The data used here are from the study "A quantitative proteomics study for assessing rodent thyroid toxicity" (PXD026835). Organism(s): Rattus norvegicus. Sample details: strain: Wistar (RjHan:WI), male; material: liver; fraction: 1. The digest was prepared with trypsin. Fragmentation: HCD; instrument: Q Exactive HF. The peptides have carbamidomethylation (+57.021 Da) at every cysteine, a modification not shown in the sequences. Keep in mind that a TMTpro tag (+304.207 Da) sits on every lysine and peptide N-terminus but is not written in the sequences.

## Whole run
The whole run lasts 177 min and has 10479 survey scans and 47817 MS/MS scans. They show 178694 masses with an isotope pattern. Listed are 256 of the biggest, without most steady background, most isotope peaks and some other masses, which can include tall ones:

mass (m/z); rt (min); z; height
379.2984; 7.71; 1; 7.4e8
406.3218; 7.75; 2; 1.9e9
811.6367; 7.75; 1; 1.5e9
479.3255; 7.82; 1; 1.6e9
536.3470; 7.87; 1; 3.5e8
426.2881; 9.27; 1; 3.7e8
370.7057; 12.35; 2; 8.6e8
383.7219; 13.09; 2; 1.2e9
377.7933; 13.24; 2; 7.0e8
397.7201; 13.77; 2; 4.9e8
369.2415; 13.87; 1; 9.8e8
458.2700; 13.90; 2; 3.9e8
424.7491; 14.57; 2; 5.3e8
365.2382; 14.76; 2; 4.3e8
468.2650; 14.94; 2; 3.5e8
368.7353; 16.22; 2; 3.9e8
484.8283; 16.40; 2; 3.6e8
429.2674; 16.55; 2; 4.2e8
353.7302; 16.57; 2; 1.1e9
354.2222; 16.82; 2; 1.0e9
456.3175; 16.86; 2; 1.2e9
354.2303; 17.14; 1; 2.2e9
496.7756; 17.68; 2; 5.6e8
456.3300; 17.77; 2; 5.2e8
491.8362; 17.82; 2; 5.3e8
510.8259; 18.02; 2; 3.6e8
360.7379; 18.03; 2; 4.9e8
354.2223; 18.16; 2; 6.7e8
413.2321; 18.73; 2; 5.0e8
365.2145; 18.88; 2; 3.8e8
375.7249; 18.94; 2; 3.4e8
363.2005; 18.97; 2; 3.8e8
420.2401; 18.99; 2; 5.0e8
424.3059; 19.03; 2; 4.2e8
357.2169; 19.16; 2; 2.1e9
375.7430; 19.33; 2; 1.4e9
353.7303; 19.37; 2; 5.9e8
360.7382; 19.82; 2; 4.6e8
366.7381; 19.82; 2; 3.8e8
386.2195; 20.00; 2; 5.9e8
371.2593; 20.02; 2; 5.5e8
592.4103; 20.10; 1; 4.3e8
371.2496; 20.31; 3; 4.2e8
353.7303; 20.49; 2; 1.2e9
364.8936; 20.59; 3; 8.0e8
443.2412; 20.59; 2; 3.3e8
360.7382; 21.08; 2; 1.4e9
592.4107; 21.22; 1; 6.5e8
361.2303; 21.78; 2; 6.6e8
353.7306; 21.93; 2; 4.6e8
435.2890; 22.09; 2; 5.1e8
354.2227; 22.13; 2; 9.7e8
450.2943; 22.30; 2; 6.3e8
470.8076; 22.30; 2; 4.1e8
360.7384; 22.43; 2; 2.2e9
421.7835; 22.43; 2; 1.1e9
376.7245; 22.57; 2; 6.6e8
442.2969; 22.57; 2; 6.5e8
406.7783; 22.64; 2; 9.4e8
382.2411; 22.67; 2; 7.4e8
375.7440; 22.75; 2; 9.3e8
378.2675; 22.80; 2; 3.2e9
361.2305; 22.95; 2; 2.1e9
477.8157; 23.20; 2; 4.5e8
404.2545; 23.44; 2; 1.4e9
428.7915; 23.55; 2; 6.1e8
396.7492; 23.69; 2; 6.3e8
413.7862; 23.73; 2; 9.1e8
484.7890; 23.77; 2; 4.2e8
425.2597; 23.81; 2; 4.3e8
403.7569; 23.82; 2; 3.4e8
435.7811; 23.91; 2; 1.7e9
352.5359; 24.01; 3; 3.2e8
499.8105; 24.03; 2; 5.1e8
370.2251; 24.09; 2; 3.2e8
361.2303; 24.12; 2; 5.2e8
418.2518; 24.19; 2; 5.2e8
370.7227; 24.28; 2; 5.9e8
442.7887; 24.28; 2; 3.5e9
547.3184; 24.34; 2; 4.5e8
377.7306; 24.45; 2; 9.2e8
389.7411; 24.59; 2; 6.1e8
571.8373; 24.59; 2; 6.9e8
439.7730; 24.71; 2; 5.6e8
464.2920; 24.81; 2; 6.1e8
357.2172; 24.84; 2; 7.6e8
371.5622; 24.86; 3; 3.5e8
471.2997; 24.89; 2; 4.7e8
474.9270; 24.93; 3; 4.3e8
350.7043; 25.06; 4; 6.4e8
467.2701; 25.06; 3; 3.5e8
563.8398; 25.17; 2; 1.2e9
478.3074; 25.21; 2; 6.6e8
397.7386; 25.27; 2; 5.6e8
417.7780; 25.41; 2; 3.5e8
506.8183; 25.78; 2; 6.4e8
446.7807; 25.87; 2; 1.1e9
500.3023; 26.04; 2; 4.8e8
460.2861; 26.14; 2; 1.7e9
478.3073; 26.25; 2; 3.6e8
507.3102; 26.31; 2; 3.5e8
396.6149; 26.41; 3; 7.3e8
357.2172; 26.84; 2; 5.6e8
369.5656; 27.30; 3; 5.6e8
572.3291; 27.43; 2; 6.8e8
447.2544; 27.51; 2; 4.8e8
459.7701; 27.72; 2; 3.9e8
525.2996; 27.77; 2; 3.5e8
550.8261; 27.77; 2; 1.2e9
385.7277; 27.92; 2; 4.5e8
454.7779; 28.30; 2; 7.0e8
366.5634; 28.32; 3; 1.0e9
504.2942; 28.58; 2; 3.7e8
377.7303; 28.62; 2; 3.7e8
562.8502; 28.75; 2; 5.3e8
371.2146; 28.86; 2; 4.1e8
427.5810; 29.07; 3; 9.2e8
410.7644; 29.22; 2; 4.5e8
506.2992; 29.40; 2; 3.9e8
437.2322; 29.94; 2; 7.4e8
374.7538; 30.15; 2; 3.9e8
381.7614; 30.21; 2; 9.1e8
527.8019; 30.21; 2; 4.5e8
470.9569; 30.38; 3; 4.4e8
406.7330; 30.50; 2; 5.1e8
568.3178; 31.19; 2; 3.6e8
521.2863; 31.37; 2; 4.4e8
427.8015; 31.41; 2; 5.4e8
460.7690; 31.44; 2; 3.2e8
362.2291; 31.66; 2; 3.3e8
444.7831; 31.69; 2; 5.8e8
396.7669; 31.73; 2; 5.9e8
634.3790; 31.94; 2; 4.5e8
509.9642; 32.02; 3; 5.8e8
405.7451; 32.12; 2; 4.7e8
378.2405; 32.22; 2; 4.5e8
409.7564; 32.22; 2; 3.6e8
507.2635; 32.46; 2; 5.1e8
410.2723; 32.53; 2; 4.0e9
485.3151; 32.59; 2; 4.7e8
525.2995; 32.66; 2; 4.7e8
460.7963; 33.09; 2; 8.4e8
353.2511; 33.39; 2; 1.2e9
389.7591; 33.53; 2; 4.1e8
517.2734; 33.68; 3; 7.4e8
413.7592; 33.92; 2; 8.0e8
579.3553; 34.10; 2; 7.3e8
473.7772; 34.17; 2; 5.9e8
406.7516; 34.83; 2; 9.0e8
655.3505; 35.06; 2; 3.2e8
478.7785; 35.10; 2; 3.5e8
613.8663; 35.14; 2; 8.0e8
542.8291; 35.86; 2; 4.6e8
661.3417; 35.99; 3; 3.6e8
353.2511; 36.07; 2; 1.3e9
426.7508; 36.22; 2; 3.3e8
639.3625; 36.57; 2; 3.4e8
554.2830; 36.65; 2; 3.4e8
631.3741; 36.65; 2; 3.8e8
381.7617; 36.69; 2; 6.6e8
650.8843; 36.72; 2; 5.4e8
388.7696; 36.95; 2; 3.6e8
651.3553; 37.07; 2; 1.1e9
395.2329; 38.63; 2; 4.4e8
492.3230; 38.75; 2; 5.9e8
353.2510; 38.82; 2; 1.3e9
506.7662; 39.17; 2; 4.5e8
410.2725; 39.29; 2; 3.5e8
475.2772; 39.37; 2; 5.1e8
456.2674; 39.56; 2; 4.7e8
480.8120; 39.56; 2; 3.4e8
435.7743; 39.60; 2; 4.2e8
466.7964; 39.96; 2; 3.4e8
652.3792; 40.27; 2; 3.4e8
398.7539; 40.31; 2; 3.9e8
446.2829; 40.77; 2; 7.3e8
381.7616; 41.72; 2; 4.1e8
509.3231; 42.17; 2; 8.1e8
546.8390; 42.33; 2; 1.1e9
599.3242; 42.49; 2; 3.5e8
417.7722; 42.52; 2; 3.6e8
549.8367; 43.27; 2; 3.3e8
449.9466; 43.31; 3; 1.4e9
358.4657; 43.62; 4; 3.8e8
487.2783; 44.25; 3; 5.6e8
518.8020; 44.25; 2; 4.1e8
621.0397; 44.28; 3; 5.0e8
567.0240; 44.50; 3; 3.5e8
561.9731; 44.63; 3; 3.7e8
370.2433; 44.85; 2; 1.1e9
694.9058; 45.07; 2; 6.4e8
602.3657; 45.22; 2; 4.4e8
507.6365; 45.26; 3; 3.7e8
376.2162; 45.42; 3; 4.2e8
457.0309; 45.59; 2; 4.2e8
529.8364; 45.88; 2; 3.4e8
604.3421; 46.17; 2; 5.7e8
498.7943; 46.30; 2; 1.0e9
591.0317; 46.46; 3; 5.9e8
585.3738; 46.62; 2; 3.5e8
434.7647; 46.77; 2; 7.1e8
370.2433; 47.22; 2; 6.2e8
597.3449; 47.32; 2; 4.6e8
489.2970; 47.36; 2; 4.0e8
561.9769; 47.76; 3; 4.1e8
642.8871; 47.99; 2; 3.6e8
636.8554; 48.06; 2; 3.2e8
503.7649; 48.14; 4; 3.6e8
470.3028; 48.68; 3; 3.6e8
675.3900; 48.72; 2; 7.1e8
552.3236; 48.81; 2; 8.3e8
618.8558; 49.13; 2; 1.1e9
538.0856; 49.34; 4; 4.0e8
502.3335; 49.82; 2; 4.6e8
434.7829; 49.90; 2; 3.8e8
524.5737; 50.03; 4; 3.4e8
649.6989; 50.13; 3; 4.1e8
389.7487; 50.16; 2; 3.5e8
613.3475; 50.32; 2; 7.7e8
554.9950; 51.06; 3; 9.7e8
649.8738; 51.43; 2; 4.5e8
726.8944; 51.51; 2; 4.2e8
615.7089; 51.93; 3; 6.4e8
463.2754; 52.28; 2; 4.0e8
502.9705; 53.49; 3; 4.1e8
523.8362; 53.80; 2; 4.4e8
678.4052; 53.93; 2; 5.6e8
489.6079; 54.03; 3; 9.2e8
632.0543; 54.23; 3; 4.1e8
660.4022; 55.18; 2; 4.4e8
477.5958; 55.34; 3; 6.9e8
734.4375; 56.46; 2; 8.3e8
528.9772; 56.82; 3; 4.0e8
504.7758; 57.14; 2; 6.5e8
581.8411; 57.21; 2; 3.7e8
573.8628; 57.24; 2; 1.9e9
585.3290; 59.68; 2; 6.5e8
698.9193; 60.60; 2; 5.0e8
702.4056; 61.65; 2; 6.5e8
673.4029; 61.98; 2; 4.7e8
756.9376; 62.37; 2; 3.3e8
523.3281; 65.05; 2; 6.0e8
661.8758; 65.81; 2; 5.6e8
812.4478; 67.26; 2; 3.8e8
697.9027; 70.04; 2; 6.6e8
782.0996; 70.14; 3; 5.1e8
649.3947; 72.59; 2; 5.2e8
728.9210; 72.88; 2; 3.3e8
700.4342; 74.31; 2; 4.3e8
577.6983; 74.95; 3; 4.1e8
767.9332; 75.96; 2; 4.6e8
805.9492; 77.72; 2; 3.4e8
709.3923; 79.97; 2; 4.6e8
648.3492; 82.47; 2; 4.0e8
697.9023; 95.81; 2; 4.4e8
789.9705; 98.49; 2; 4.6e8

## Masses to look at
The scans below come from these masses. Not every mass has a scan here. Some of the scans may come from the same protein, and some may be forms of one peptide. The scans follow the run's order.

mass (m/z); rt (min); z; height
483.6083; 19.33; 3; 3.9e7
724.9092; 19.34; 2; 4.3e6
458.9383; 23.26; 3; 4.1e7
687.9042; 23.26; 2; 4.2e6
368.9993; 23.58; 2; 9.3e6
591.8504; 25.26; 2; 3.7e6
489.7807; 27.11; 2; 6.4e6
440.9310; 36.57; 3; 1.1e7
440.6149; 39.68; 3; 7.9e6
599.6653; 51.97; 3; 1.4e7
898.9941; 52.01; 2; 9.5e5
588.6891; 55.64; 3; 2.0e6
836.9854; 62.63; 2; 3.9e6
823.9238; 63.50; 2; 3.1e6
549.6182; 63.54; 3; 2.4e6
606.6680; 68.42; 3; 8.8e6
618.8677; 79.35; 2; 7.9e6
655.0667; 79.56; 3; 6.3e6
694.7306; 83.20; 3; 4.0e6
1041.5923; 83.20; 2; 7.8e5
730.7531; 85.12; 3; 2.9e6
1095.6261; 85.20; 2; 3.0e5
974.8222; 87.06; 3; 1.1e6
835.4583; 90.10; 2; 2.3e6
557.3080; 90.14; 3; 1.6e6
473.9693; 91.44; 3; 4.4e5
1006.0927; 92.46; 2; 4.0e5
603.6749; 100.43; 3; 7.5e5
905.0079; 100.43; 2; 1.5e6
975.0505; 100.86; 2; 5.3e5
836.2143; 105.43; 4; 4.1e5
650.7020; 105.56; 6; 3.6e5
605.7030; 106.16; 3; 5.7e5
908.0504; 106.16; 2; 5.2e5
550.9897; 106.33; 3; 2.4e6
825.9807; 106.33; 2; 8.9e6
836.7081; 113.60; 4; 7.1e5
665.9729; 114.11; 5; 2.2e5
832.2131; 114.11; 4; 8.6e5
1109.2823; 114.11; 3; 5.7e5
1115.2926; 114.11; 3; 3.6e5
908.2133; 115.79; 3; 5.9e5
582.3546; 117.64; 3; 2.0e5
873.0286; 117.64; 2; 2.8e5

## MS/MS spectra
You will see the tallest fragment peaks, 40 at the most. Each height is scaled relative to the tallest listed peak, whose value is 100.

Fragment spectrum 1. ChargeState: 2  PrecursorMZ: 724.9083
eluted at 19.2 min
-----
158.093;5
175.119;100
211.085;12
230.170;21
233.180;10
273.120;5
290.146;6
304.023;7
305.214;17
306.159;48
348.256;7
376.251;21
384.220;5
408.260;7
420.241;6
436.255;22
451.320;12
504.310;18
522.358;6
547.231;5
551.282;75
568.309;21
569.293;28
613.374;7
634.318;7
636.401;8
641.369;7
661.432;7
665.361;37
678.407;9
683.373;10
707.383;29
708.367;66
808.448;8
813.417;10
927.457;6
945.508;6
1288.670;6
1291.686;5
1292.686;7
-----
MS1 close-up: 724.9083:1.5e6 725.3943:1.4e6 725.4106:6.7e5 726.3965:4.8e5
Annotation:
y1+ +K	451.32
y2+ +A	522.36
y3+ +N	636.40
y5+ +GD	808.45
y6+ +H	945.51
b1+ +A	376.25
b2+ +Q	504.31
b3+ +H	641.37
b5+ +GD	813.42
b6+ +N	927.46
a1+	348.26
a3+	613.37
whole tag	305.21
Sequences that fit:
1. AQHGDNAK - 99%
From: Xanthine dehydrogenase/oxidase (Xdh, P22985)

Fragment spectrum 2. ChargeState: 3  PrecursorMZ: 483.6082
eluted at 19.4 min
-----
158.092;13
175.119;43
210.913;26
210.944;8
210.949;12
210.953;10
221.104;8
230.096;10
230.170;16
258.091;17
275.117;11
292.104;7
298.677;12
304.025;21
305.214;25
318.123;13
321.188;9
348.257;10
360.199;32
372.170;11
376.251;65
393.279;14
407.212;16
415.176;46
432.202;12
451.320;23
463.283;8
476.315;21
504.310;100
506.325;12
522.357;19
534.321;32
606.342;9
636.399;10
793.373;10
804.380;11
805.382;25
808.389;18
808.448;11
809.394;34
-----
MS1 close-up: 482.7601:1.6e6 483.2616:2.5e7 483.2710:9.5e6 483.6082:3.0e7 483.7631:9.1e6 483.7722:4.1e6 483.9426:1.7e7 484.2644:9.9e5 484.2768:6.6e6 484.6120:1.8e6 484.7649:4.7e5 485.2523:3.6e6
Same neutral mass as scan 1, in a different charge state and at about the same time. Recurring here: that scan's b1+, b2+, y1+, y2+, y3+ and y5+.
Annotation:
y1+ +K	451.32
y2+ +A	522.36
y3+ +N	636.40
y5+ +GD	808.45
b1+ +A	376.25
b2+ +Q	504.31
b3++ +H	321.19
b5++ +GD	407.21
a1+	348.26
a2+	476.32
whole tag	305.21
Sequences that fit:
1. AQHGDNAK - 99%
From: Xanthine dehydrogenase/oxidase (Xdh, P22985)

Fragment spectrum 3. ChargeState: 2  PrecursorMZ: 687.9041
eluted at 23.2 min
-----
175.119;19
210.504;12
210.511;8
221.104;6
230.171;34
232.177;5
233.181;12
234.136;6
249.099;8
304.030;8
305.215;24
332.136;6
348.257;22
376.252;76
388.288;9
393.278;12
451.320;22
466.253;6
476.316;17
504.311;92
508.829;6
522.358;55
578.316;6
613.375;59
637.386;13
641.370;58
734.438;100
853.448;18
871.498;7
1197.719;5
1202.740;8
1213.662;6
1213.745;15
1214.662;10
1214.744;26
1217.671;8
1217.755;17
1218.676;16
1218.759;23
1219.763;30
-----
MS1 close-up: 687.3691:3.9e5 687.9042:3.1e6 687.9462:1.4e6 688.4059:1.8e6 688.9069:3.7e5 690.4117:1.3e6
Annotation:
y1+ +K	451.32
y2+ +A	522.36
y3+ +D	637.39
y4+ +P	734.44
y5+ +H	871.50
b1+ +A	376.25
b2+ +Q	504.31
b3+ +H	641.37
b5+ +PD	853.45
a1+	348.26
a2+	476.32
a3+	613.38
whole tag	305.22
Sequences that fit:
1. AQHPDAK - 99%
From: Xanthine dehydrogenase/oxidase (Xdh, P22985)

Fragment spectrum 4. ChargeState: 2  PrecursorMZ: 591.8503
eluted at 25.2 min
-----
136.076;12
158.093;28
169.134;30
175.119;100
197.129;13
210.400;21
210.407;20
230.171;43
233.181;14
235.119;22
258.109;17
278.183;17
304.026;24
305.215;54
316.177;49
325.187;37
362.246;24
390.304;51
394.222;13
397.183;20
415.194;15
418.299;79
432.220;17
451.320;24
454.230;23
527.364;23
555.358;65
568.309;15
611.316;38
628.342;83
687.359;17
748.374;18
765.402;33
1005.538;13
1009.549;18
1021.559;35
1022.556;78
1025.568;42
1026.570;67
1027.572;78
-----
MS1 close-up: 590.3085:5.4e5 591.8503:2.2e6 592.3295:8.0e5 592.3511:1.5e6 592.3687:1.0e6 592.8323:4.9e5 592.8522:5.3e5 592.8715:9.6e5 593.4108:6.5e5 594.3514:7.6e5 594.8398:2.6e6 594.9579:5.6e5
Annotation:
y1+ +R	175.12
y3+ +QE	432.22
y5+ +PV	628.34
y6+ +H	765.40
b1+ +I	418.30
b2+ +H	555.36
y1-NH3+	158.09
y3-NH3+	415.19
y5-NH3+	611.32
y6-NH3+	748.37
a1+	390.30
a2+	527.36
internal-PVQ	325.19
internal-PVQE	454.23
whole tag	305.22
Sequences that fit:
1. IHPVQER - 50%
2. LHPVQER - 50%
I/L variants: identical fragment masses.
From: Xanthine dehydrogenase/oxidase (Xdh, P22985) (or a close relative)

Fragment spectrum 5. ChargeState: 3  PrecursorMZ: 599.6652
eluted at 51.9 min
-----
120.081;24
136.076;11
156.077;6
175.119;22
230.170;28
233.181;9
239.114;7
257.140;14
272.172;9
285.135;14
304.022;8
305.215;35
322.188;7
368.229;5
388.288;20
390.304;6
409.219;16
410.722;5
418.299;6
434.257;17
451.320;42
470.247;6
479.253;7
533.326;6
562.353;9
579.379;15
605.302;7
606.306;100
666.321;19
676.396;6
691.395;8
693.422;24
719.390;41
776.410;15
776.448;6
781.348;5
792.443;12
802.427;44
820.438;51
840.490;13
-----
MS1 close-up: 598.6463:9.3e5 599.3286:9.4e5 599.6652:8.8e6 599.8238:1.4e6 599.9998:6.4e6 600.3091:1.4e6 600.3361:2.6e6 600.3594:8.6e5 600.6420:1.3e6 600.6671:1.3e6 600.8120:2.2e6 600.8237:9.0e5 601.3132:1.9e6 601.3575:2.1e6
Annotation:
y1+ +K	451.32
y2+ +Q	579.38
y3+ +N	693.42
y4+ +F	840.49
b1+ +E	434.26
b3+ +GD	606.31
b4+ +L	719.39
b5+ +T	820.44
b6++ +H	479.25
y2-NH3+	562.35
y3-NH3+	676.40
b5-H2O+	802.43
b6-H2O++	470.25
a4+	691.40
a5+	792.44
internal-TH	239.11
internal-HF-CO	257.14
internal-HF	285.14
imm(F)	120.08
whole tag	305.22
Sequences that fit:
1. EGDLTHFNQK - 99%
From: Xanthine dehydrogenase/oxidase (Xdh, P22985)

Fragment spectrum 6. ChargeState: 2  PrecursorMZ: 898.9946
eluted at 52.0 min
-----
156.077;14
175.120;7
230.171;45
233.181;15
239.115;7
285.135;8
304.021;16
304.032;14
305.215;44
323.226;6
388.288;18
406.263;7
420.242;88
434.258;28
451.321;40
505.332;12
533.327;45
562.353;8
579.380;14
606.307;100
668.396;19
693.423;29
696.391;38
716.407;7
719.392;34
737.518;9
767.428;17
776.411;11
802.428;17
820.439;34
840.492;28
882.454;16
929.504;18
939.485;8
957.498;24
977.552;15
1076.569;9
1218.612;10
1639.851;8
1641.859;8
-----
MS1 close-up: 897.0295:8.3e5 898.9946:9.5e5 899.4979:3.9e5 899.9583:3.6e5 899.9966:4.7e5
Same neutral mass as scan 5, in a different charge state and at about the same time. Shared peaks include that scan's b1+, b3+, b4+, b5+, y1+, y2+, y3+ and y4+.
Annotation:
y1+ +K	451.32
y2+ +Q	579.38
y3+ +N	693.42
y4+ +F	840.49
y5+ +H	977.55
b1+ +E	434.26
b3+ +GD	606.31
b4+ +L	719.39
b5+ +T	820.44
b6+ +H	957.50
b8+ +FN	1218.61
y2-NH3+	562.35
b5-H2O+	802.43
b6-H2O+	939.49
a1+	406.26
a6+	929.50
internal-TH	239.12
internal-HF	285.14
whole tag	305.22
Sequences that fit:
1. EGDLTHFNQK - 99%
From: Xanthine dehydrogenase/oxidase (Xdh, P22985)

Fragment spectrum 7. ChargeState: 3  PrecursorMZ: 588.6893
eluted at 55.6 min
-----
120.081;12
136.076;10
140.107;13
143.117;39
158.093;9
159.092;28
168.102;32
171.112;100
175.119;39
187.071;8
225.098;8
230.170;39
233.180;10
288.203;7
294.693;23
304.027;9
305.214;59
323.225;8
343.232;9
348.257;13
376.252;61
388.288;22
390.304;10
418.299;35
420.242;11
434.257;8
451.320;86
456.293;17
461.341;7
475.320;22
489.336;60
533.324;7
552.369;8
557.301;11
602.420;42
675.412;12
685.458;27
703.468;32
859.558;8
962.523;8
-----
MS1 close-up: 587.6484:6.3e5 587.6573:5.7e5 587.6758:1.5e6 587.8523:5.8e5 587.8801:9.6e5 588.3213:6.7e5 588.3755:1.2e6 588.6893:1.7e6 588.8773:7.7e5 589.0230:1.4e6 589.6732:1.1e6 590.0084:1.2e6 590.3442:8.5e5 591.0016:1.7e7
Annotation:
y1+ +K	451.32
y2++ +H	294.69
y3+ +S	675.41
y6+ +GET	962.52
b1+ +A	376.25
b2+ +I	489.34
b3+ +L	602.42
b4+ +T	703.47
b6+ +VG	859.56
b4-H2O+	685.46
a1+	348.26
a2+	461.34
whole tag	305.21
Sequences that fit:
1. AILTVGETSHK - 99%
From: Extended synaptotagmin-1 (Esyt1, Q9Z1X1)

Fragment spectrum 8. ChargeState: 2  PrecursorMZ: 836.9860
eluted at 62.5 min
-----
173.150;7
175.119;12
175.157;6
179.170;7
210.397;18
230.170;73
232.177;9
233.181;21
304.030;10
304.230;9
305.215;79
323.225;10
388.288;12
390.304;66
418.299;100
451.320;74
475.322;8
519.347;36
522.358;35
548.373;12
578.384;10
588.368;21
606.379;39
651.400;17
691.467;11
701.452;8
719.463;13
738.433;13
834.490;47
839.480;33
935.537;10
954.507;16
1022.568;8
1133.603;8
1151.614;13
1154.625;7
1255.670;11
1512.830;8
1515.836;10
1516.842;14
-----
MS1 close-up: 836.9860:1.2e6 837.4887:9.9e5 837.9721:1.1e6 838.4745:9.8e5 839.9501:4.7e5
Annotation:
y1+ +K	451.32
y2+ +A	522.36
y3+ +E	651.40
y4+ +S	738.43
y5+ +T	839.48
y6+ +D	954.51
y8+ +SI	1154.63
y9+ +T	1255.67
b1+ +I	418.30
b2+ +T	519.35
b3+ +S	606.38
b4+ +I	719.46
b5+ +D	834.49
b6+ +T	935.54
b7+ +S	1022.57
b8+ +E	1151.61
b3-H2O+	588.37
b4-H2O+	701.45
b8-H2O+	1133.60
a1+	390.30
a3+	578.38
a4+	691.47
whole tag	305.22
Sequences that fit:
1. ITSIDTSEAK - 99%
From: Xanthine dehydrogenase/oxidase (Xdh, P22985)

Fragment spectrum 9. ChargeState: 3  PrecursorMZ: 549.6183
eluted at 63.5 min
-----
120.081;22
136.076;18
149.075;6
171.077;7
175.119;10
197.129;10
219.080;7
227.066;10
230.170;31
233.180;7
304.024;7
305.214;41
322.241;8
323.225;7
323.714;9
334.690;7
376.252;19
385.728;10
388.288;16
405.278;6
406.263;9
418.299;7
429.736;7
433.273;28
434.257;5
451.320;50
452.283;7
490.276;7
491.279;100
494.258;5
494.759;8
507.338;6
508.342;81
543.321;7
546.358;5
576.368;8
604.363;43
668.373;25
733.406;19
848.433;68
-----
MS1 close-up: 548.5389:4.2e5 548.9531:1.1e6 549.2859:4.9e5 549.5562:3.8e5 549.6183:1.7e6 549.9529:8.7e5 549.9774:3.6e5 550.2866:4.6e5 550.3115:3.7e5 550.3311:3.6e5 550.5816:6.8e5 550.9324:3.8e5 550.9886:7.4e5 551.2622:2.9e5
Annotation:
y1+ +K	451.32
y2+ +G	508.34
y3+ +C	668.37
y3++	334.69
b1+ +A	376.25
b2+ +D	491.28
b3+ +L	604.36
b4+ +E	733.41
b5+ +D	848.43
a3+	576.37
whole tag	305.21
Sequences that fit:
1. ADLEDMCGK - 99%
From: Xanthine dehydrogenase/oxidase (Xdh, P22985)

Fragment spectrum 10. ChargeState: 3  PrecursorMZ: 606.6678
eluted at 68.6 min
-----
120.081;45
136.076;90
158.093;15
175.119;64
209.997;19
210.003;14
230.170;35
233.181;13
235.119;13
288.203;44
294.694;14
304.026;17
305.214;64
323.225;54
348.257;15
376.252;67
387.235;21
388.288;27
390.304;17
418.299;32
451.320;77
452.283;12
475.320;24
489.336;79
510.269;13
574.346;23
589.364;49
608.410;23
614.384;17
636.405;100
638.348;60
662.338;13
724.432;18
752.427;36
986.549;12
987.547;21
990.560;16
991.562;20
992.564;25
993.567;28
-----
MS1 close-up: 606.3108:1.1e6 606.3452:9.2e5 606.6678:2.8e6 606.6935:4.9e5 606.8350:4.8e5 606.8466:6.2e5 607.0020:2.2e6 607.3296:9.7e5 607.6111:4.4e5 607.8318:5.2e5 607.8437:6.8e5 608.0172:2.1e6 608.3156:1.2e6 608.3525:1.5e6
Annotation:
y1+ +K	451.32
y2+ +Y	614.38
b1+ +A	376.25
b2+ +L	489.34
b3+ +F	636.41
b4++ +H	387.24
b6++ +MD	510.27
a1+	348.26
a3+	608.41
imm(F)	120.08
imm(Y)	136.08
whole tag	305.21
Sequences that fit:
1. ALFHMDNAYK - 99%
From: Xanthine dehydrogenase/oxidase (Xdh, P22985)

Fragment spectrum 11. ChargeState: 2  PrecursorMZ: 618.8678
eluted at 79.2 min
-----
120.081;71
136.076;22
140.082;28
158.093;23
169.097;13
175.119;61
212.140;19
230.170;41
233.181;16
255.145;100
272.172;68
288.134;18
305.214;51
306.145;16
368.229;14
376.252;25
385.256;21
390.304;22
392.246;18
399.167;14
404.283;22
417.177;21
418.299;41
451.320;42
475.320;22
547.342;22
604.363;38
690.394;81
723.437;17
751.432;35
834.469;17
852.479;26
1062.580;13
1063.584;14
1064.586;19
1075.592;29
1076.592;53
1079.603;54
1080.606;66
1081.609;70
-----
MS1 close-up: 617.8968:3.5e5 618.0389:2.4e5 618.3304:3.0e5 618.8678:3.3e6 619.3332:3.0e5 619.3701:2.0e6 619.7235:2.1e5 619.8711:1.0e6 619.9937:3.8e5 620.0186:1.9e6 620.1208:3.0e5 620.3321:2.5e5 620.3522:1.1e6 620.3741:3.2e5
Annotation:
y1+ +R	175.12
y2+ +P	272.17
y3+ +L	385.26
y6+ +GFT	690.39
b1+ +L	418.30
b2+ +E	547.34
b3+ +G	604.36
b4+ +F	751.43
b5+ +T	852.48
y1-NH3+	158.09
y2-NH3+	255.15
y3-NH3+	368.23
b5-H2O+	834.47
a1+	390.30
a4+	723.44
internal-GFT-H2O	288.13
internal-GFT	306.15
imm(F)	120.08
whole tag	305.21
Sequences that fit:
1. LEGFTLPR - 99%
From: Xanthine dehydrogenase/oxidase (Xdh, P22985)

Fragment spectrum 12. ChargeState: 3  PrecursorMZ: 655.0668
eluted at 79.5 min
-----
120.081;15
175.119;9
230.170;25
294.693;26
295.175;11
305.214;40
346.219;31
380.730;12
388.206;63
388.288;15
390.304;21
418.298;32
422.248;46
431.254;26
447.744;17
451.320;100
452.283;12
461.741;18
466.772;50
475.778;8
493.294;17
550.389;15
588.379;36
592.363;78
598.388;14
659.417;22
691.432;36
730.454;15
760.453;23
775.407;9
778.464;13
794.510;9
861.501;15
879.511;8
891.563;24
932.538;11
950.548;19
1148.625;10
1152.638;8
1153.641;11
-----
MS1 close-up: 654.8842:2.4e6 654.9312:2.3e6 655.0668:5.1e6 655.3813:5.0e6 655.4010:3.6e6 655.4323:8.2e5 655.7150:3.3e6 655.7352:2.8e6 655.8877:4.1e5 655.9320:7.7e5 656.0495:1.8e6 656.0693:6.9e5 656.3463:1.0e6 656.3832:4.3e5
Annotation:
y1+ +K	451.32
y2+ +H	588.38
y2++	294.69
y3+ +A	659.42
y4+ +A	730.45
b2+ +ST	493.29
b3+ +V	592.36
b4+ +V	691.43
b5+ +S	778.46
b6+ +T	879.51
b7+ +A	950.55
b5-H2O+	760.45
b6-H2O+	861.50
b7-H2O+	932.54
whole tag	305.21
Sequences that fit:
1. STVVSTAVALAAHK - 99%
From: a variant or close relative of Xanthine dehydrogenase/oxidase (Xdh, P22985)

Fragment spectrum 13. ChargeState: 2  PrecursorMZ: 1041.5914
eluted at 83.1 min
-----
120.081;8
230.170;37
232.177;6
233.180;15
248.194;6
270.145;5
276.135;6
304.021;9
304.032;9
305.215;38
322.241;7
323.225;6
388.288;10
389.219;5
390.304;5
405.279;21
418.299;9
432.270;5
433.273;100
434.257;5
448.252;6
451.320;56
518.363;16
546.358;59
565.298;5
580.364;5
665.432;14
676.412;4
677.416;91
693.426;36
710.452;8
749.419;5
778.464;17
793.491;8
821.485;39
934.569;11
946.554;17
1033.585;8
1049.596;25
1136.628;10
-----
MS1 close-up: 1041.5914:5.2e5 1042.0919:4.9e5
Annotation:
y1+ +K	451.32
y2+ +E	580.36
y3+ +P	677.42
y4+ +T	778.46
y6+ +PA	946.55
y7+ +S	1033.59
b1+ +Q	433.27
b2+ +L	546.36
b3+ +F	693.43
b4+ +Q	821.49
b5+ +L	934.57
b6+ +D	1049.60
b7+ +S	1136.63
a1+	405.28
a2+	518.36
a3+	665.43
a4+	793.49
internal-PAT	270.15
internal-FQ	276.14
internal-LFQ	389.22
imm(F)	120.08
whole tag	305.22
Sequences that fit:
1. QLFQLDSPATPEK - 99%
From: Xanthine dehydrogenase/oxidase (Xdh, P22985)

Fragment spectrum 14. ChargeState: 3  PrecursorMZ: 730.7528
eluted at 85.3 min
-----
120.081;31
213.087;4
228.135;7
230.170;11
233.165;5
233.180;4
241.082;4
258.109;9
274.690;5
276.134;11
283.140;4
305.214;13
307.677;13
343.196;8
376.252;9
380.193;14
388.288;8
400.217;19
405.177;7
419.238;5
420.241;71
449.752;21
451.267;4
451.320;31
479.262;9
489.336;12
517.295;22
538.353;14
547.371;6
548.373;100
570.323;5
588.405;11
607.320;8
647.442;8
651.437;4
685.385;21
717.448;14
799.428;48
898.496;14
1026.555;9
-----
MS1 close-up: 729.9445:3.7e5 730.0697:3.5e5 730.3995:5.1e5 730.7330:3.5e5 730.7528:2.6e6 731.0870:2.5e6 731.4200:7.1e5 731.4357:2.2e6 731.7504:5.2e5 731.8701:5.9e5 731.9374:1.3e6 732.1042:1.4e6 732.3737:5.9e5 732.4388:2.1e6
Annotation:
y1+ +K	451.32
y2+ +P	548.37
y2++	274.69
y3+ +V	647.44
b1+ +D	420.24
b2+ +P	517.30
b4+ +PA	685.39
b5+ +N	799.43
b6+ +V	898.50
b7+ +Q	1026.56
internal-VQ	228.14
internal-QE	258.11
internal-FQ	276.13
internal-PAN	283.14
internal-PPAN	380.19
internal-FQE	405.18
internal-PPANV	479.26
internal-PPANVQ	607.32
imm(F)	120.08
whole tag	305.21
Sequences that fit:
1. DPPANVQLFQEVPK - 99%
From: Xanthine dehydrogenase/oxidase (Xdh, P22985)

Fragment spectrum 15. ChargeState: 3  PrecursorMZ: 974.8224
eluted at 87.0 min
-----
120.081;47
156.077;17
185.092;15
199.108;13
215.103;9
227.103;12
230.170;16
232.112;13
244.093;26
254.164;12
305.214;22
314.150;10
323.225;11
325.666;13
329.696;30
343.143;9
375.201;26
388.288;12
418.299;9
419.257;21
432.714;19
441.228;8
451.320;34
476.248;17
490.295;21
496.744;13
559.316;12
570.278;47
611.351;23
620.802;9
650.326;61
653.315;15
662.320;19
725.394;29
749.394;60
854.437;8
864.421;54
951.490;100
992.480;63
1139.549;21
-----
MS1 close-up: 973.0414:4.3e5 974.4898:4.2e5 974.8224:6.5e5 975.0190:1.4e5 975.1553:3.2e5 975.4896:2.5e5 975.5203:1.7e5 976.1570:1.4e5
Annotation:
y1+ +K	451.32
y2+ +C	611.35
y3+ +N	725.39
y4+ +E	854.44
y5+ +P	951.49
y5++	476.25
b1+ +N	419.26
b2+ +A	490.30
b3+ +C	650.33
b4+ +V	749.39
b5+ +D	864.42
b6+ +Q	992.48
b7+ +F	1139.55
internal-PE-CO	199.11
internal-VD	215.10
internal-PE	227.10
internal-DQ	244.09
imm(F)	120.08
whole tag	305.21
Sequences that fit:
1. NACVDQFTTLCVTGVPENCK as its M+1 isotope - 99%
From: Xanthine dehydrogenase/oxidase (Xdh, P22985)

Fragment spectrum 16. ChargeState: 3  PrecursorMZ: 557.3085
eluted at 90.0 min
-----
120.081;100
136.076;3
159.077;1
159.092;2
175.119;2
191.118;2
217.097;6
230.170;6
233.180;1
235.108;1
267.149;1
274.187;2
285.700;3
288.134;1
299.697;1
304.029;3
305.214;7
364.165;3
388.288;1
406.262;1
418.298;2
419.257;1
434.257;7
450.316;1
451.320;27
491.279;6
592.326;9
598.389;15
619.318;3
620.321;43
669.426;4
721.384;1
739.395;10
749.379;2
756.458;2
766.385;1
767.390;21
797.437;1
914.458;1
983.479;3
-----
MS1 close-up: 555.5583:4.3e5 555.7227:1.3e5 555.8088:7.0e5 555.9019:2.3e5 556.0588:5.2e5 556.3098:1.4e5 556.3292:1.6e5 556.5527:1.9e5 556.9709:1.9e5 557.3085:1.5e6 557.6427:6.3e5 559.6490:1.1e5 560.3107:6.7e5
Annotation:
y1+ +K	451.32
y2+ +F	598.39
y2++	299.70
y3+ +A	669.43
y4+ +S	756.46
b1+ +E	434.26
b2+ +G	491.28
b3+ +E	620.32
b4+ +F	767.39
b5+ +F	914.46
b4-H2O+	749.38
b6-H2O+	983.48
a1+	406.26
a3+	592.33
a4+	739.40
internal-SA	159.08
internal-FS-H2O	217.10
internal-FS	235.11
imm(F)	120.08
whole tag	305.21
Sequences that fit:
1. EGEFFSAFK - 99%
From: Xanthine dehydrogenase/oxidase (Xdh, P22985)

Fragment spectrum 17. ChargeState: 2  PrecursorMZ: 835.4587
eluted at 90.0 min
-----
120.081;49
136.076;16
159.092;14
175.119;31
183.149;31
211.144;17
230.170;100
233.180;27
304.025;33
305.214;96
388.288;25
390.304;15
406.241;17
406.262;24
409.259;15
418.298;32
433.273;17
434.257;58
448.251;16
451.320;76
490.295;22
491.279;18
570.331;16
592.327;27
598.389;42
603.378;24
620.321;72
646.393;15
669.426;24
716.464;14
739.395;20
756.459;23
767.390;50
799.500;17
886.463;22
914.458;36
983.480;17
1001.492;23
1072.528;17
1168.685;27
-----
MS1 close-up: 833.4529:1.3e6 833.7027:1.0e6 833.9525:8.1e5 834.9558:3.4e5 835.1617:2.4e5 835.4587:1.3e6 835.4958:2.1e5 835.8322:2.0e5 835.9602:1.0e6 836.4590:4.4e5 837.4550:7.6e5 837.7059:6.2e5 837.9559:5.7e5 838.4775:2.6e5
Same neutral mass as scan 16, at another charge and at about the same time. Recurring here: scan 16's b2+, b3+, b4+, b5+, y1+, y2+, y3+ and y4+.
Annotation:
y1+ +K	451.32
y2+ +F	598.39
y3+ +A	669.43
y4+ +S	756.46
b1+ +E	434.26
b2+ +G	491.28
b3+ +E	620.32
b4+ +F	767.39
b5+ +F	914.46
b6+ +S	1001.49
b7+ +A	1072.53
b6-H2O+	983.48
a1+	406.26
a3+	592.33
a4+	739.40
a5+	886.46
imm(F)	120.08
whole tag	305.21
Sequences that fit:
1. EGEFFSAFK - 99%
From: Xanthine dehydrogenase/oxidase (Xdh, P22985)

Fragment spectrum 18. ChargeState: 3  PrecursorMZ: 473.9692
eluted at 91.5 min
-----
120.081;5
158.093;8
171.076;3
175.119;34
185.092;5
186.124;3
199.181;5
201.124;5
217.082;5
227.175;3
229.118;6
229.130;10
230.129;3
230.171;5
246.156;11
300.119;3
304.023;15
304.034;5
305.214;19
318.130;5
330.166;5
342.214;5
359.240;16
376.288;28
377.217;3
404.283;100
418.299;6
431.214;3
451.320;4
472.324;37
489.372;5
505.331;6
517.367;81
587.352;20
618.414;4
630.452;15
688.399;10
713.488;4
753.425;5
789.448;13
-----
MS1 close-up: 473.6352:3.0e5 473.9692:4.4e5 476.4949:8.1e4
Annotation: -
Sequences that fit: none found

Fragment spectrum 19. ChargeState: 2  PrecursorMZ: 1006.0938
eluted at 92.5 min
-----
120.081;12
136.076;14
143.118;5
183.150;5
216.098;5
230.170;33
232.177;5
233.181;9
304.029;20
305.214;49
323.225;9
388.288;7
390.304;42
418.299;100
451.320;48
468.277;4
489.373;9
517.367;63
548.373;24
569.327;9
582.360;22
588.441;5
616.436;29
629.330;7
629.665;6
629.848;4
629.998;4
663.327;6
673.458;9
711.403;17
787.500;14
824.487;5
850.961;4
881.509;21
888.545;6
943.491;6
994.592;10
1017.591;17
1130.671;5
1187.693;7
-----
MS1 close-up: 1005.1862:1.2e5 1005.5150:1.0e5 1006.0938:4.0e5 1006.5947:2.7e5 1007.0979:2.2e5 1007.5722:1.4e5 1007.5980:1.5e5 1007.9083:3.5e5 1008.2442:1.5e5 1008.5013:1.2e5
Annotation:
y1+ +K	451.32
y2+ +M	582.36
y3+ +E	711.40
y4+ +I	824.49
y5+ +G	881.51
y6+ +I	994.59
b1+ +L	418.30
b2+ +V	517.37
b3+ +V	616.44
b4+ +G	673.46
b5+ +N	787.50
b6+ +T	888.55
b7+ +E	1017.59
b8+ +I	1130.67
b9+ +G	1187.69
a1+	390.30
a2+	489.37
a3+	588.44
internal-NT	216.10
whole tag	305.21
Sequences that fit:
1. LVVGNTEIGIEMK - 99%
From: Xanthine dehydrogenase/oxidase (Xdh, P22985)

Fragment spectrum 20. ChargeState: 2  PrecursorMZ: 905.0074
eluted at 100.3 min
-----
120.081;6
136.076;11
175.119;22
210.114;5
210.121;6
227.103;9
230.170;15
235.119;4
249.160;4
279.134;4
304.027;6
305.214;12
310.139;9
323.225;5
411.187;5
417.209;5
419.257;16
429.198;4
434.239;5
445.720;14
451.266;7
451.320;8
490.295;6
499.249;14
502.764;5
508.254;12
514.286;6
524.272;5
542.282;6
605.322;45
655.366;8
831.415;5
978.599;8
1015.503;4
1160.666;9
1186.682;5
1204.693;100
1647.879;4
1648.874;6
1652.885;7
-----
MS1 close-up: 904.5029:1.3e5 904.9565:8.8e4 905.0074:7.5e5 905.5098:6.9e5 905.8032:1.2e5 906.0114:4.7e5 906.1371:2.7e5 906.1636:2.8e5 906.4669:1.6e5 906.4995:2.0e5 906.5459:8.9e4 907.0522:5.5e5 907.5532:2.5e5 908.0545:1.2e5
Annotation:
y1+ +R	175.12
y3+ +YL	451.27
y8+	978.60
y10+ +PE	1204.69
b1+ +N	419.26
b2+ +A	490.30
b3+ +D	605.32
b5+ +PE	831.42
y3-NH3+	434.24
y10-H2O+	1186.68
b7-H2O+	1015.50
internal-PE	227.10
internal-PETT	429.20
internal-PETTL	542.28
internal-PETTLL	655.37
imm(Y)	136.08
whole tag	305.21
Sequences that fit:
1. NADPETTLLVYLR - 99%
From: Xanthine dehydrogenase/oxidase (Xdh, P22985)

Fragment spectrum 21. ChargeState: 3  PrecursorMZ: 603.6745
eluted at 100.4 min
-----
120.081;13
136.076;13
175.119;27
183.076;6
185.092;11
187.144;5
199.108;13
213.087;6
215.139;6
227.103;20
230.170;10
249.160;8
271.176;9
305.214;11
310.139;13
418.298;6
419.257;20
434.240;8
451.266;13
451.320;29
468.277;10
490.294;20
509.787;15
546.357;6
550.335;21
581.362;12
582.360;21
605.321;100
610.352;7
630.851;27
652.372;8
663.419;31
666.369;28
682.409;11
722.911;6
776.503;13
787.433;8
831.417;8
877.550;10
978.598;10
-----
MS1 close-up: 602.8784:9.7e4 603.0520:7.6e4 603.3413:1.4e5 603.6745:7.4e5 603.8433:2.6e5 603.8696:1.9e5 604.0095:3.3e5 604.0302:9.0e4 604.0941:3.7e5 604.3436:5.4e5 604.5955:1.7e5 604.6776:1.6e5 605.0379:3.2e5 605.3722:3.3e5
The same neutral mass as scan 20, at another charge and at about the same time. Shared peaks include that scan's b1+, b2+, b3+, b5+, y1+, y3+ and y8+.
Annotation:
y1+ +R	175.12
y3+ +YL	451.27
y4+ +V	550.34
y5+ +L	663.42
y6+ +L	776.50
y7+ +T	877.55
y8+ +T	978.60
b1+ +N	419.26
b2+ +A	490.29
b3+ +D	605.32
b5+ +PE	831.42
y2-NH3+	271.18
y3-NH3+	434.24
internal-DP-CO	185.09
internal-TL-CO	187.14
internal-PE-CO	199.11
internal-DP	213.09
internal-TL	215.14
internal-PE	227.10
imm(Y)	136.08
whole tag	305.21
Sequences that fit:
1. NADPETTLLVYLR - 99%
From: Xanthine dehydrogenase/oxidase (Xdh, P22985)

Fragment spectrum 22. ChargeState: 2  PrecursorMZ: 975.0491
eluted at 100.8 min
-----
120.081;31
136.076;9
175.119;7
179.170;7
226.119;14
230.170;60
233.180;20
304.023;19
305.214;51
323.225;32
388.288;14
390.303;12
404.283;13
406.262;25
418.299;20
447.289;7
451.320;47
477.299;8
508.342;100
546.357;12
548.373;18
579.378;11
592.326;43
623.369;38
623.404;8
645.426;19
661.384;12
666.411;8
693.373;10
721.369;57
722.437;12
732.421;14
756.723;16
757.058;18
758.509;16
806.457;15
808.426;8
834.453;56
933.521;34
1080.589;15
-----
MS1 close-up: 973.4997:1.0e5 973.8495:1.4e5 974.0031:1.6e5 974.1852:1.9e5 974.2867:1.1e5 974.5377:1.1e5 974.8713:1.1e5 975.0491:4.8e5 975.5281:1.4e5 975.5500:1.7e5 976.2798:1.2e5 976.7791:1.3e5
Annotation:
y1+ +K	451.32
y2+ +G	508.34
y3+ +N(+0.98)	623.37
y4+ +V	722.44
b1+ +T	406.26
b2+ +A	477.30
b3+ +D	592.33
b4+ +E	721.37
b5+ +L	834.45
b6+ +V	933.52
b7+ +F	1080.59
a4+	693.37
a5+	806.46
imm(F)	120.08
whole tag	305.21
Sequences that fit:
1. TADELVFFVN(+0.98)GK - 99%
From: Xanthine dehydrogenase/oxidase (Xdh, P22985)

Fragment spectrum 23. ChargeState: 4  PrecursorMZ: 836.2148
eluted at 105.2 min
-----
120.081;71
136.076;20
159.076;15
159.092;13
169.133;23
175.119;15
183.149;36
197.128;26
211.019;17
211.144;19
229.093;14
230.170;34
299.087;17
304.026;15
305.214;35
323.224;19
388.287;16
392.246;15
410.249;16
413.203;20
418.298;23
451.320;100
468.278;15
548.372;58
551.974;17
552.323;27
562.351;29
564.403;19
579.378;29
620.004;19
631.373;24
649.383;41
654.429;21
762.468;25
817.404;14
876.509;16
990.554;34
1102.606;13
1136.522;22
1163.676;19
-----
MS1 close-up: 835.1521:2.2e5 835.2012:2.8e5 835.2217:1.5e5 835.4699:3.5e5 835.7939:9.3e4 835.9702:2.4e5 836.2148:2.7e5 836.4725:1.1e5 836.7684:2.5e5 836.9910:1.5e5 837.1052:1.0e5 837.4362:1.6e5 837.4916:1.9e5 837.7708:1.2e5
Annotation:
y1+ +K	451.32
y3+ +GA	579.38
b1+ +S	392.25
b3+ +VA	562.35
b4+ +S	649.38
b5+ +I	762.47
b7+ +GG	876.51
b8+ +N	990.55
y9-CH4SO+	1163.68
b4-H2O+	631.37
internal-GGN	229.09
internal-PISD	413.20
imm(F)	120.08
whole tag	305.21
Sequences that fit:
1. SVASIGGNIITASPISDLNPVFM(+15.99)ASGAK - 90%
From: Xanthine dehydrogenase/oxidase (Xdh, P22985)

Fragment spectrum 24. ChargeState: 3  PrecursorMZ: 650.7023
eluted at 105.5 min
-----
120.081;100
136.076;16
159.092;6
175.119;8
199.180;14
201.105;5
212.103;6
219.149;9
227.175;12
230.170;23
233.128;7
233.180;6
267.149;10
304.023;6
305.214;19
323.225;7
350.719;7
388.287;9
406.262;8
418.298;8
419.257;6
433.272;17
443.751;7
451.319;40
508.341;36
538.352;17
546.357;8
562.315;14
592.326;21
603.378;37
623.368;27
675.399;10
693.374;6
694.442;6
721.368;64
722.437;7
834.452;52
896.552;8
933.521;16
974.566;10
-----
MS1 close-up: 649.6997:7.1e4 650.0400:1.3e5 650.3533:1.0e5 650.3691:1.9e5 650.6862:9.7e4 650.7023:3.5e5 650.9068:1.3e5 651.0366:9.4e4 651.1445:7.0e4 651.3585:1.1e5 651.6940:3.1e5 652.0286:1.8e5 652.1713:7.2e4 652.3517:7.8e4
Annotation:
y1+ +K	451.32
y2+ +G	508.34
y3+ +N(+0.98)	623.37
y4+ +V	722.44
b1+ +T	406.26
b3+ +AD	592.33
b4+ +E	721.37
b5+ +L	834.45
b6+ +V	933.52
a4+	693.37
imm(F)	120.08
whole tag	305.21
Sequences that fit:
1. TADELVFFVN(+0.98)GK as its M+1 isotope - 90%
From: Xanthine dehydrogenase/oxidase (Xdh, P22985)

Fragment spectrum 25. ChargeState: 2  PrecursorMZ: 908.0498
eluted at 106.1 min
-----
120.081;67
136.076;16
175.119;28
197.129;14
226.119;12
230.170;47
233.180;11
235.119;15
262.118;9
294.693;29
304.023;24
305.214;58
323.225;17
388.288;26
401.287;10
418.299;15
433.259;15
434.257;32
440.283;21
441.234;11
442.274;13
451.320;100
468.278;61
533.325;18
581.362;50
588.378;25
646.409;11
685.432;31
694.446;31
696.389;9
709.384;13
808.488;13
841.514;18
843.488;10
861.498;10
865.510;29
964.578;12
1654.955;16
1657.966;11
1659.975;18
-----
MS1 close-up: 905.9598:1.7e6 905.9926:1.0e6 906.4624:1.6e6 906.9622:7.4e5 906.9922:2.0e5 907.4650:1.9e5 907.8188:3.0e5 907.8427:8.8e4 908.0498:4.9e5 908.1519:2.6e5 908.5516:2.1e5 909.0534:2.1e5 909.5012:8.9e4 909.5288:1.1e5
Annotation:
y1+ +R	175.12
y3+ +II	401.29
y7+	841.51
b1+ +E	434.26
b2+ +V	533.33
b3+ +L	646.41
b5+ +QS	861.50
b5-H2O+	843.49
whole tag	305.21
Sequences that fit:
1. EVLQSLPLTEIIR - 90%
From: Signal transducer and activator of transcription (Stat2, Q5XI26)
Probably mixed in: YLLNGVEFADSFNFNPHK, 3+, precursor 907.48. Ions: y1+ 451.32, b2+ 581.36, y2+ 588.38, y3+ 685.43, b3+ 694.45, b4+ 808.49, b5+ 865.51, b6+ 964.58

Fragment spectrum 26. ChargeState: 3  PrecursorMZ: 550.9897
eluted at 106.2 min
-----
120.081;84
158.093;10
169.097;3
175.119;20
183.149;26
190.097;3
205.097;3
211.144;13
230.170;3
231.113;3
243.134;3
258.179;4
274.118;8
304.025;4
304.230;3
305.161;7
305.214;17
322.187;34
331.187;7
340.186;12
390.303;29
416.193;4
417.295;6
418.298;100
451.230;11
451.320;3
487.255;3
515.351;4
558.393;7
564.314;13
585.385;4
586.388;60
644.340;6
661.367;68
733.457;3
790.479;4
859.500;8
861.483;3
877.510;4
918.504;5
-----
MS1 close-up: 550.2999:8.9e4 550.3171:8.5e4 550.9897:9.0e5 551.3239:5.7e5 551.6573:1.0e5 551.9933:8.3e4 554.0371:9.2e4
Annotation:
y1+ +R	175.12
y2+ +F	322.19
y3+ +E	451.23
y4+ +I	564.31
y5+ +P	661.37
y5++	331.19
y7+ +SI	861.48
y8+ +G	918.50
b1+ +I	418.30
b2+ +P	515.35
b3+ +A	586.39
b4+ +F	733.46
b5+ +G	790.48
b6+ +S	877.51
y1-NH3+	158.09
y2-NH3+	305.16
y5-NH3+	644.34
b6-H2O+	859.50
a1+	390.30
a3+	558.39
internal-PA	169.10
internal-IP-CO	183.15
internal-FG	205.10
internal-IP	211.14
internal-IE	243.13
internal-PIE	340.19
internal-PIEF	487.26
imm(F)	120.08
whole tag	305.21
Sequences that fit:
1. IPAFGSIPIEFR - 99%
From: Xanthine dehydrogenase/oxidase (Xdh, P22985)

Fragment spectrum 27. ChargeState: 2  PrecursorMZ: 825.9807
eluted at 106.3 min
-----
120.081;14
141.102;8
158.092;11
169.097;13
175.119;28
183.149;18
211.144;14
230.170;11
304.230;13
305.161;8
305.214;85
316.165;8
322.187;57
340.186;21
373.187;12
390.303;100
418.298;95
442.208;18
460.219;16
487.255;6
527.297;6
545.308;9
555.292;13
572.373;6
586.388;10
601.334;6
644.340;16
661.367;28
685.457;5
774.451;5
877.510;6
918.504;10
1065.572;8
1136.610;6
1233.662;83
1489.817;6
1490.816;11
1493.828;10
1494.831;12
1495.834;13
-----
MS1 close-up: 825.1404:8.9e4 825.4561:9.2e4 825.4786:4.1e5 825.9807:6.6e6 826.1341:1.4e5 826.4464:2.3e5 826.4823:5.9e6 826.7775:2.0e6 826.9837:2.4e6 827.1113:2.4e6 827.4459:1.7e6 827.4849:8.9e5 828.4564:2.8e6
Same neutral mass as scan 26, in a different charge state and at about the same time. Recurring here: scan 26's b1+, b3+, b6+, y1+, y2+, y5+ and y8+.
Annotation:
y1+ +R	175.12
y2+ +F	322.19
y5+ +PIE	661.37
y6+ +I	774.45
y8+ +GS	918.50
y9+ +F	1065.57
y10+ +A	1136.61
y11+ +P	1233.66
b1+ +I	418.30
b3+ +PA	586.39
b6+ +FGS	877.51
y1-NH3+	158.09
y2-NH3+	305.16
y5-NH3+	644.34
a1+	390.30
internal-PA-CO	141.10
internal-PA	169.10
internal-IP-CO	183.15
internal-IP	211.14
internal-PAF	316.17
internal-PIE	340.19
internal-PAFG	373.19
internal-PAFGS	460.22
internal-PIEF	487.26
imm(F)	120.08
whole tag	305.21
Sequences that fit:
1. IPAFGSIPIEFR - 99%
From: Xanthine dehydrogenase/oxidase (Xdh, P22985)

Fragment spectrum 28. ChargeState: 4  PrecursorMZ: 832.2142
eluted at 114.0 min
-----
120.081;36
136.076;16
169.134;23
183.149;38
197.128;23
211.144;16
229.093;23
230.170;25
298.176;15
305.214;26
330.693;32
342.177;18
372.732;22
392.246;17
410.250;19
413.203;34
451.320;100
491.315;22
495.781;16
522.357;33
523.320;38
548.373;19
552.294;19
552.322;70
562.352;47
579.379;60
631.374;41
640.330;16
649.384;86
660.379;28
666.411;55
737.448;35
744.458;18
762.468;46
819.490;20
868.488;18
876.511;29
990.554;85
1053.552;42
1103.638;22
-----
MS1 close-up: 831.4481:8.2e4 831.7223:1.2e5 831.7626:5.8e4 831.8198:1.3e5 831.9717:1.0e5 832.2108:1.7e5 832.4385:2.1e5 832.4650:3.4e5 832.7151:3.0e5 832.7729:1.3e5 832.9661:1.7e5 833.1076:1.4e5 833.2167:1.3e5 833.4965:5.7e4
Relative to scan 23, this peptide measures about 16.00 Da lighter. Recurring here: that scan's b1+, b3+, b4+, b5+, b7+, b8+, y1+ and y3+.
Annotation:
y1+ +K	451.32
y2+ +A	522.36
y3+ +G	579.38
y4+ +S	666.41
y5+ +A	737.45
y6+ +M	868.49
b1+ +S	392.25
b2+ +V	491.32
b3+ +A	562.35
b4+ +S	649.38
b5+ +I	762.47
b6+ +G	819.49
b7+ +G	876.51
b8+ +N	990.55
b9+ +I	1103.64
b4-H2O+	631.37
b5-H2O+	744.46
internal-PV-CO	169.13
internal-PI-CO	183.15
internal-PV	197.13
internal-PI	211.14
internal-GGN	229.09
internal-SPI	298.18
internal-IGGN	342.18
internal-PISD	413.20
internal-PISDLN	640.33
imm(F)	120.08
whole tag	305.21
Sequences that fit:
1. SVASIGGNIITASPISDLNPVFMASGAK - 99%
From: Xanthine dehydrogenase/oxidase (Xdh, P22985)

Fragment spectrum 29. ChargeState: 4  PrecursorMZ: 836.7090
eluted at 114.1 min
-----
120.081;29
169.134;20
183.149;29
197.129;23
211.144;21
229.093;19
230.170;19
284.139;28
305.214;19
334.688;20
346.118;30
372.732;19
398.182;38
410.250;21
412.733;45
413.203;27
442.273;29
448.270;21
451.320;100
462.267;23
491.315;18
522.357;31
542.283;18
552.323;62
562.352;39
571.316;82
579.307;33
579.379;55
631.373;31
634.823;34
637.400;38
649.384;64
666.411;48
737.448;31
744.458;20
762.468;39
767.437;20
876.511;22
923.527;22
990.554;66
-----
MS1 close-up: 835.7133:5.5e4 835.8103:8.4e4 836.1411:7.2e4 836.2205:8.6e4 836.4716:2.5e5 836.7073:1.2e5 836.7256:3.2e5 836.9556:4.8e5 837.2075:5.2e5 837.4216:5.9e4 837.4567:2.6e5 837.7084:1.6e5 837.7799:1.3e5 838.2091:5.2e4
Annotation:
y1+ +K	451.32
y2+ +A	522.36
y3+ +G	579.38
y4+ +S	666.41
y5+ +A	737.45
b2+ +SV	491.32
b3+ +A	562.35
b4+ +S	649.38
b5+ +I	762.47
b7+ +GG	876.51
b8+ +N	990.55
b4-H2O+	631.37
b5-H2O+	744.46
internal-PV-CO	169.13
internal-PI-CO	183.15
internal-PV	197.13
internal-PI	211.14
internal-GGN	229.09
internal-PISD	413.20
imm(F)	120.08
whole tag	305.21
Sequences that fit:
1. SVASIGGNIITASPISDLN(+0.98)PVFM(+15.99)ASGAK as its M+1 isotope - 85%
From: Xanthine dehydrogenase/oxidase (Xdh, P22985)

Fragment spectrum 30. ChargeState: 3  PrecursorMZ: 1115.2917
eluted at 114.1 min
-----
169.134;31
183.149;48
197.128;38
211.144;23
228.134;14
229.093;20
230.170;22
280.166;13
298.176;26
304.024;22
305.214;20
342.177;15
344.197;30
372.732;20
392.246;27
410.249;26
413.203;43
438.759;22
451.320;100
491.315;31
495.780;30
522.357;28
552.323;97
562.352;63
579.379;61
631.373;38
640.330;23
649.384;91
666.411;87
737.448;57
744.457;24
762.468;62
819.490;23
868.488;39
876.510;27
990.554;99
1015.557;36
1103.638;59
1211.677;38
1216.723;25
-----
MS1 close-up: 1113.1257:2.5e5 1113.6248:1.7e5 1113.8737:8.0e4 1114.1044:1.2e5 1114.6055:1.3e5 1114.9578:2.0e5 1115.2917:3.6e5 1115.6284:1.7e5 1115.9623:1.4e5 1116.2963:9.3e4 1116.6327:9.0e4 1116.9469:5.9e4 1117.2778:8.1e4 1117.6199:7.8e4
Annotation:
y1+ +K	451.32
y2+ +A	522.36
y3+ +G	579.38
y4+ +S	666.41
y5+ +A	737.45
y6+ +M	868.49
y7+ +F	1015.56
y9+ +PV	1211.68
b1+ +S	392.25
b2+ +V	491.32
b3+ +A	562.35
b4+ +S	649.38
b5+ +I	762.47
b6+ +G	819.49
b7+ +G	876.51
b8+ +N	990.55
b9+ +I	1103.64
b10+ +I	1216.72
b4-H2O+	631.37
b5-H2O+	744.46
internal-PV-CO	169.13
internal-PV	197.13
internal-NI	228.13
internal-GGN	229.09
internal-IGGN	342.18
internal-PVF	344.20
whole tag	305.21
Sequences that fit:
1. SVASIGGNIITASP(+15.99)ISDLNPVFMASGAK as its M+2 isotope - 85%
From: Xanthine dehydrogenase/oxidase (Xdh, P22985)

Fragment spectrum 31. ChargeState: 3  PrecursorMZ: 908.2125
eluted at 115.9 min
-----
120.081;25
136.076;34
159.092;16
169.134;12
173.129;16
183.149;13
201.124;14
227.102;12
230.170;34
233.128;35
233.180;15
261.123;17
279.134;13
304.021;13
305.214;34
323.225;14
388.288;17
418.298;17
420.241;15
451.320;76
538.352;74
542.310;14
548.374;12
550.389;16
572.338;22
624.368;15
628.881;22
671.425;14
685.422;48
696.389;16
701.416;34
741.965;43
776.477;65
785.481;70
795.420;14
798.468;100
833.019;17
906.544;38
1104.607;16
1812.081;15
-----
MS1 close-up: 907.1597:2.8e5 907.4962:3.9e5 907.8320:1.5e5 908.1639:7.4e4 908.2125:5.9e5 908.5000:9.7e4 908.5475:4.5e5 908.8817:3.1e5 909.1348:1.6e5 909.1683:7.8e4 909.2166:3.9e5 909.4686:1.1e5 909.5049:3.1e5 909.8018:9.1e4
Annotation:
y1+ +K	451.32
y2+ +S	538.35
y3+ +Y	701.42
y4+ +P	798.47
b7++	572.34
b8++ +I	628.88
b9++ +L	685.42
b10++ +L	741.97
b11++ +S	785.48
b13+ +IE	1812.08
b13++	906.54
b11-H2O++	776.48
b12-H2O++	833.02
internal-LS-CO	173.13
internal-LS	201.12
internal-PE	227.10
internal-PY-CO	233.13
internal-PY	261.12
imm(Y)	136.08
whole tag	305.21
Sequences that fit:
1. TLLRPEEILLSIEIPYSK - 98%
From: Xanthine dehydrogenase/oxidase (Xdh, P22985)

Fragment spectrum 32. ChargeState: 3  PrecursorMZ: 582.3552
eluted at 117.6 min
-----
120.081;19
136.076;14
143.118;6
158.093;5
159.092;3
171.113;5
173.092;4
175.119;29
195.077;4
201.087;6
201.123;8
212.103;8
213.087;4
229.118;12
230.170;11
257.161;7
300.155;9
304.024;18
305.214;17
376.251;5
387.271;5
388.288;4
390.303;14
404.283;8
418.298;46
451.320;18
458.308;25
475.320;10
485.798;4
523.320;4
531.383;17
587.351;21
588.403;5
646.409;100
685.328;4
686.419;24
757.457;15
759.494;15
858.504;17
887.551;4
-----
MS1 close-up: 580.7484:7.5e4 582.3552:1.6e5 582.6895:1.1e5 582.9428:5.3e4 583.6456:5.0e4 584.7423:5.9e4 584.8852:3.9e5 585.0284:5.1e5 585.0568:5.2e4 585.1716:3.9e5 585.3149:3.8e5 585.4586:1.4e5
Annotation:
y1+ +R	175.12
y3+ +LV	387.27
y4+ +A	458.31
y5+ +E	587.35
y6+ +V	686.42
y7+ +A	757.46
y8+ +T	858.50
b1+ +I	418.30
b2+ +L	531.38
b3+ +D	646.41
b4+ +L	759.49
b5+ +Q	887.55
y1-NH3+	158.09
y2-NH3+	257.16
a1+	390.30
internal-AV-CO	143.12
internal-AV	171.11
internal-TA	173.09
internal-EA	201.09
internal-LD-CO	201.12
internal-LD	229.12
internal-AVE	300.16
whole tag	305.21
Sequences that fit:
1. ILDLQTAVEALVR - 99%
From: Signal transducer and activator of transcription (Stat2, Q5XI26)

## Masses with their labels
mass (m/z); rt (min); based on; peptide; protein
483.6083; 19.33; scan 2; AQHGDNAK; Xdh
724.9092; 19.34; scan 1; AQHGDNAK; Xdh
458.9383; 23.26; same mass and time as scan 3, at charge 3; AQHPDAK; Xdh
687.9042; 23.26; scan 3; AQHPDAK; Xdh
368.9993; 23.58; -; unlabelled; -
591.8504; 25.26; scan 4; IHPVQER (I or L uncertain); Xdh (or a close relative)
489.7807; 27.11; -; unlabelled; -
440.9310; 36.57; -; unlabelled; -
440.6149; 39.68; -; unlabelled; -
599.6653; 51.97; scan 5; EGDLTHFNQK; Xdh
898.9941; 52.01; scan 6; EGDLTHFNQK; Xdh
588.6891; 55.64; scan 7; AILTVGETSHK; Esyt1
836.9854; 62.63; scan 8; ITSIDTSEAK; Xdh
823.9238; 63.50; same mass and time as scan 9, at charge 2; ADLEDMCGK; Xdh
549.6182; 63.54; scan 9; ADLEDMCGK; Xdh
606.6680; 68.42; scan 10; ALFHMDNAYK; Xdh
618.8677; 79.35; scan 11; LEGFTLPR; Xdh
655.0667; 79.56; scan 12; STVVSTAVALAAHK; a variant or close relative of Xdh
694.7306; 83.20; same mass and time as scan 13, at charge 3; QLFQLDSPATPEK; Xdh
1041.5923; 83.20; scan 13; QLFQLDSPATPEK; Xdh
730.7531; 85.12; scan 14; DPPANVQLFQEVPK; Xdh
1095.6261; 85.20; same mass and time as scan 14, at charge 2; DPPANVQLFQEVPK; Xdh
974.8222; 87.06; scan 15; NACVDQFTTLCVTGVPENCK as its M+1 isotope; Xdh
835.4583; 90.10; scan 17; EGEFFSAFK; Xdh
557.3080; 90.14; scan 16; EGEFFSAFK; Xdh
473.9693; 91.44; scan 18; unlabelled; -
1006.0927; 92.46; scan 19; LVVGNTEIGIEMK; Xdh
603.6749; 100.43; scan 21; NADPETTLLVYLR; Xdh
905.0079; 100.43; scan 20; NADPETTLLVYLR; Xdh
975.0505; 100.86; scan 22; TADELVFFVN(+0.98)GK; Xdh
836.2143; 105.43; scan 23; SVASIGGNIITASPISDLNPVFM(+15.99)ASGAK; Xdh
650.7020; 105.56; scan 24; TADELVFFVN(+0.98)GK as its M+1 isotope; Xdh
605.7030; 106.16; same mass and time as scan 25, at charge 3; EVLQSLPLTEIIR; Stat2
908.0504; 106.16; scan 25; EVLQSLPLTEIIR; Stat2
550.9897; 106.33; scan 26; IPAFGSIPIEFR; Xdh
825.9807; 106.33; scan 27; IPAFGSIPIEFR; Xdh
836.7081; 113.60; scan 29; SVASIGGNIITASPISDLN(+0.98)PVFM(+15.99)ASGAK as its M+1 isotope; Xdh
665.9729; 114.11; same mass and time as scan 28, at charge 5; SVASIGGNIITASPISDLNPVFMASGAK; Xdh
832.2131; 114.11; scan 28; SVASIGGNIITASPISDLNPVFMASGAK; Xdh
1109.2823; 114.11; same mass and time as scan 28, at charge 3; SVASIGGNIITASPISDLNPVFMASGAK; Xdh
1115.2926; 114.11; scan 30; SVASIGGNIITASP(+15.99)ISDLNPVFMASGAK as its M+2 isotope; Xdh
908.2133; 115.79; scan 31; TLLRPEEILLSIEIPYSK; Xdh
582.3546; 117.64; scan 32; ILDLQTAVEALVR; Stat2
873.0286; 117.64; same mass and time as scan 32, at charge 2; ILDLQTAVEALVR; Stat2

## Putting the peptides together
- Scans 1, 2, 3, 4, 5, 6, 8, 9, 10, 11, 12, 13, 14, 15, 16, 17, 19, 20, 21, 22, 23, 24, 26, 27, 28, 29, 30 and 31: 19 peptides of Xanthine dehydrogenase/oxidase (Xdh, P22985) or of its close relatives.
- Scans 25 and 32: 2 peptides of Signal transducer and activator of transcription (Stat2, Q5XI26). These scans cover residues 149-161 and 634-646 of its 842 residues.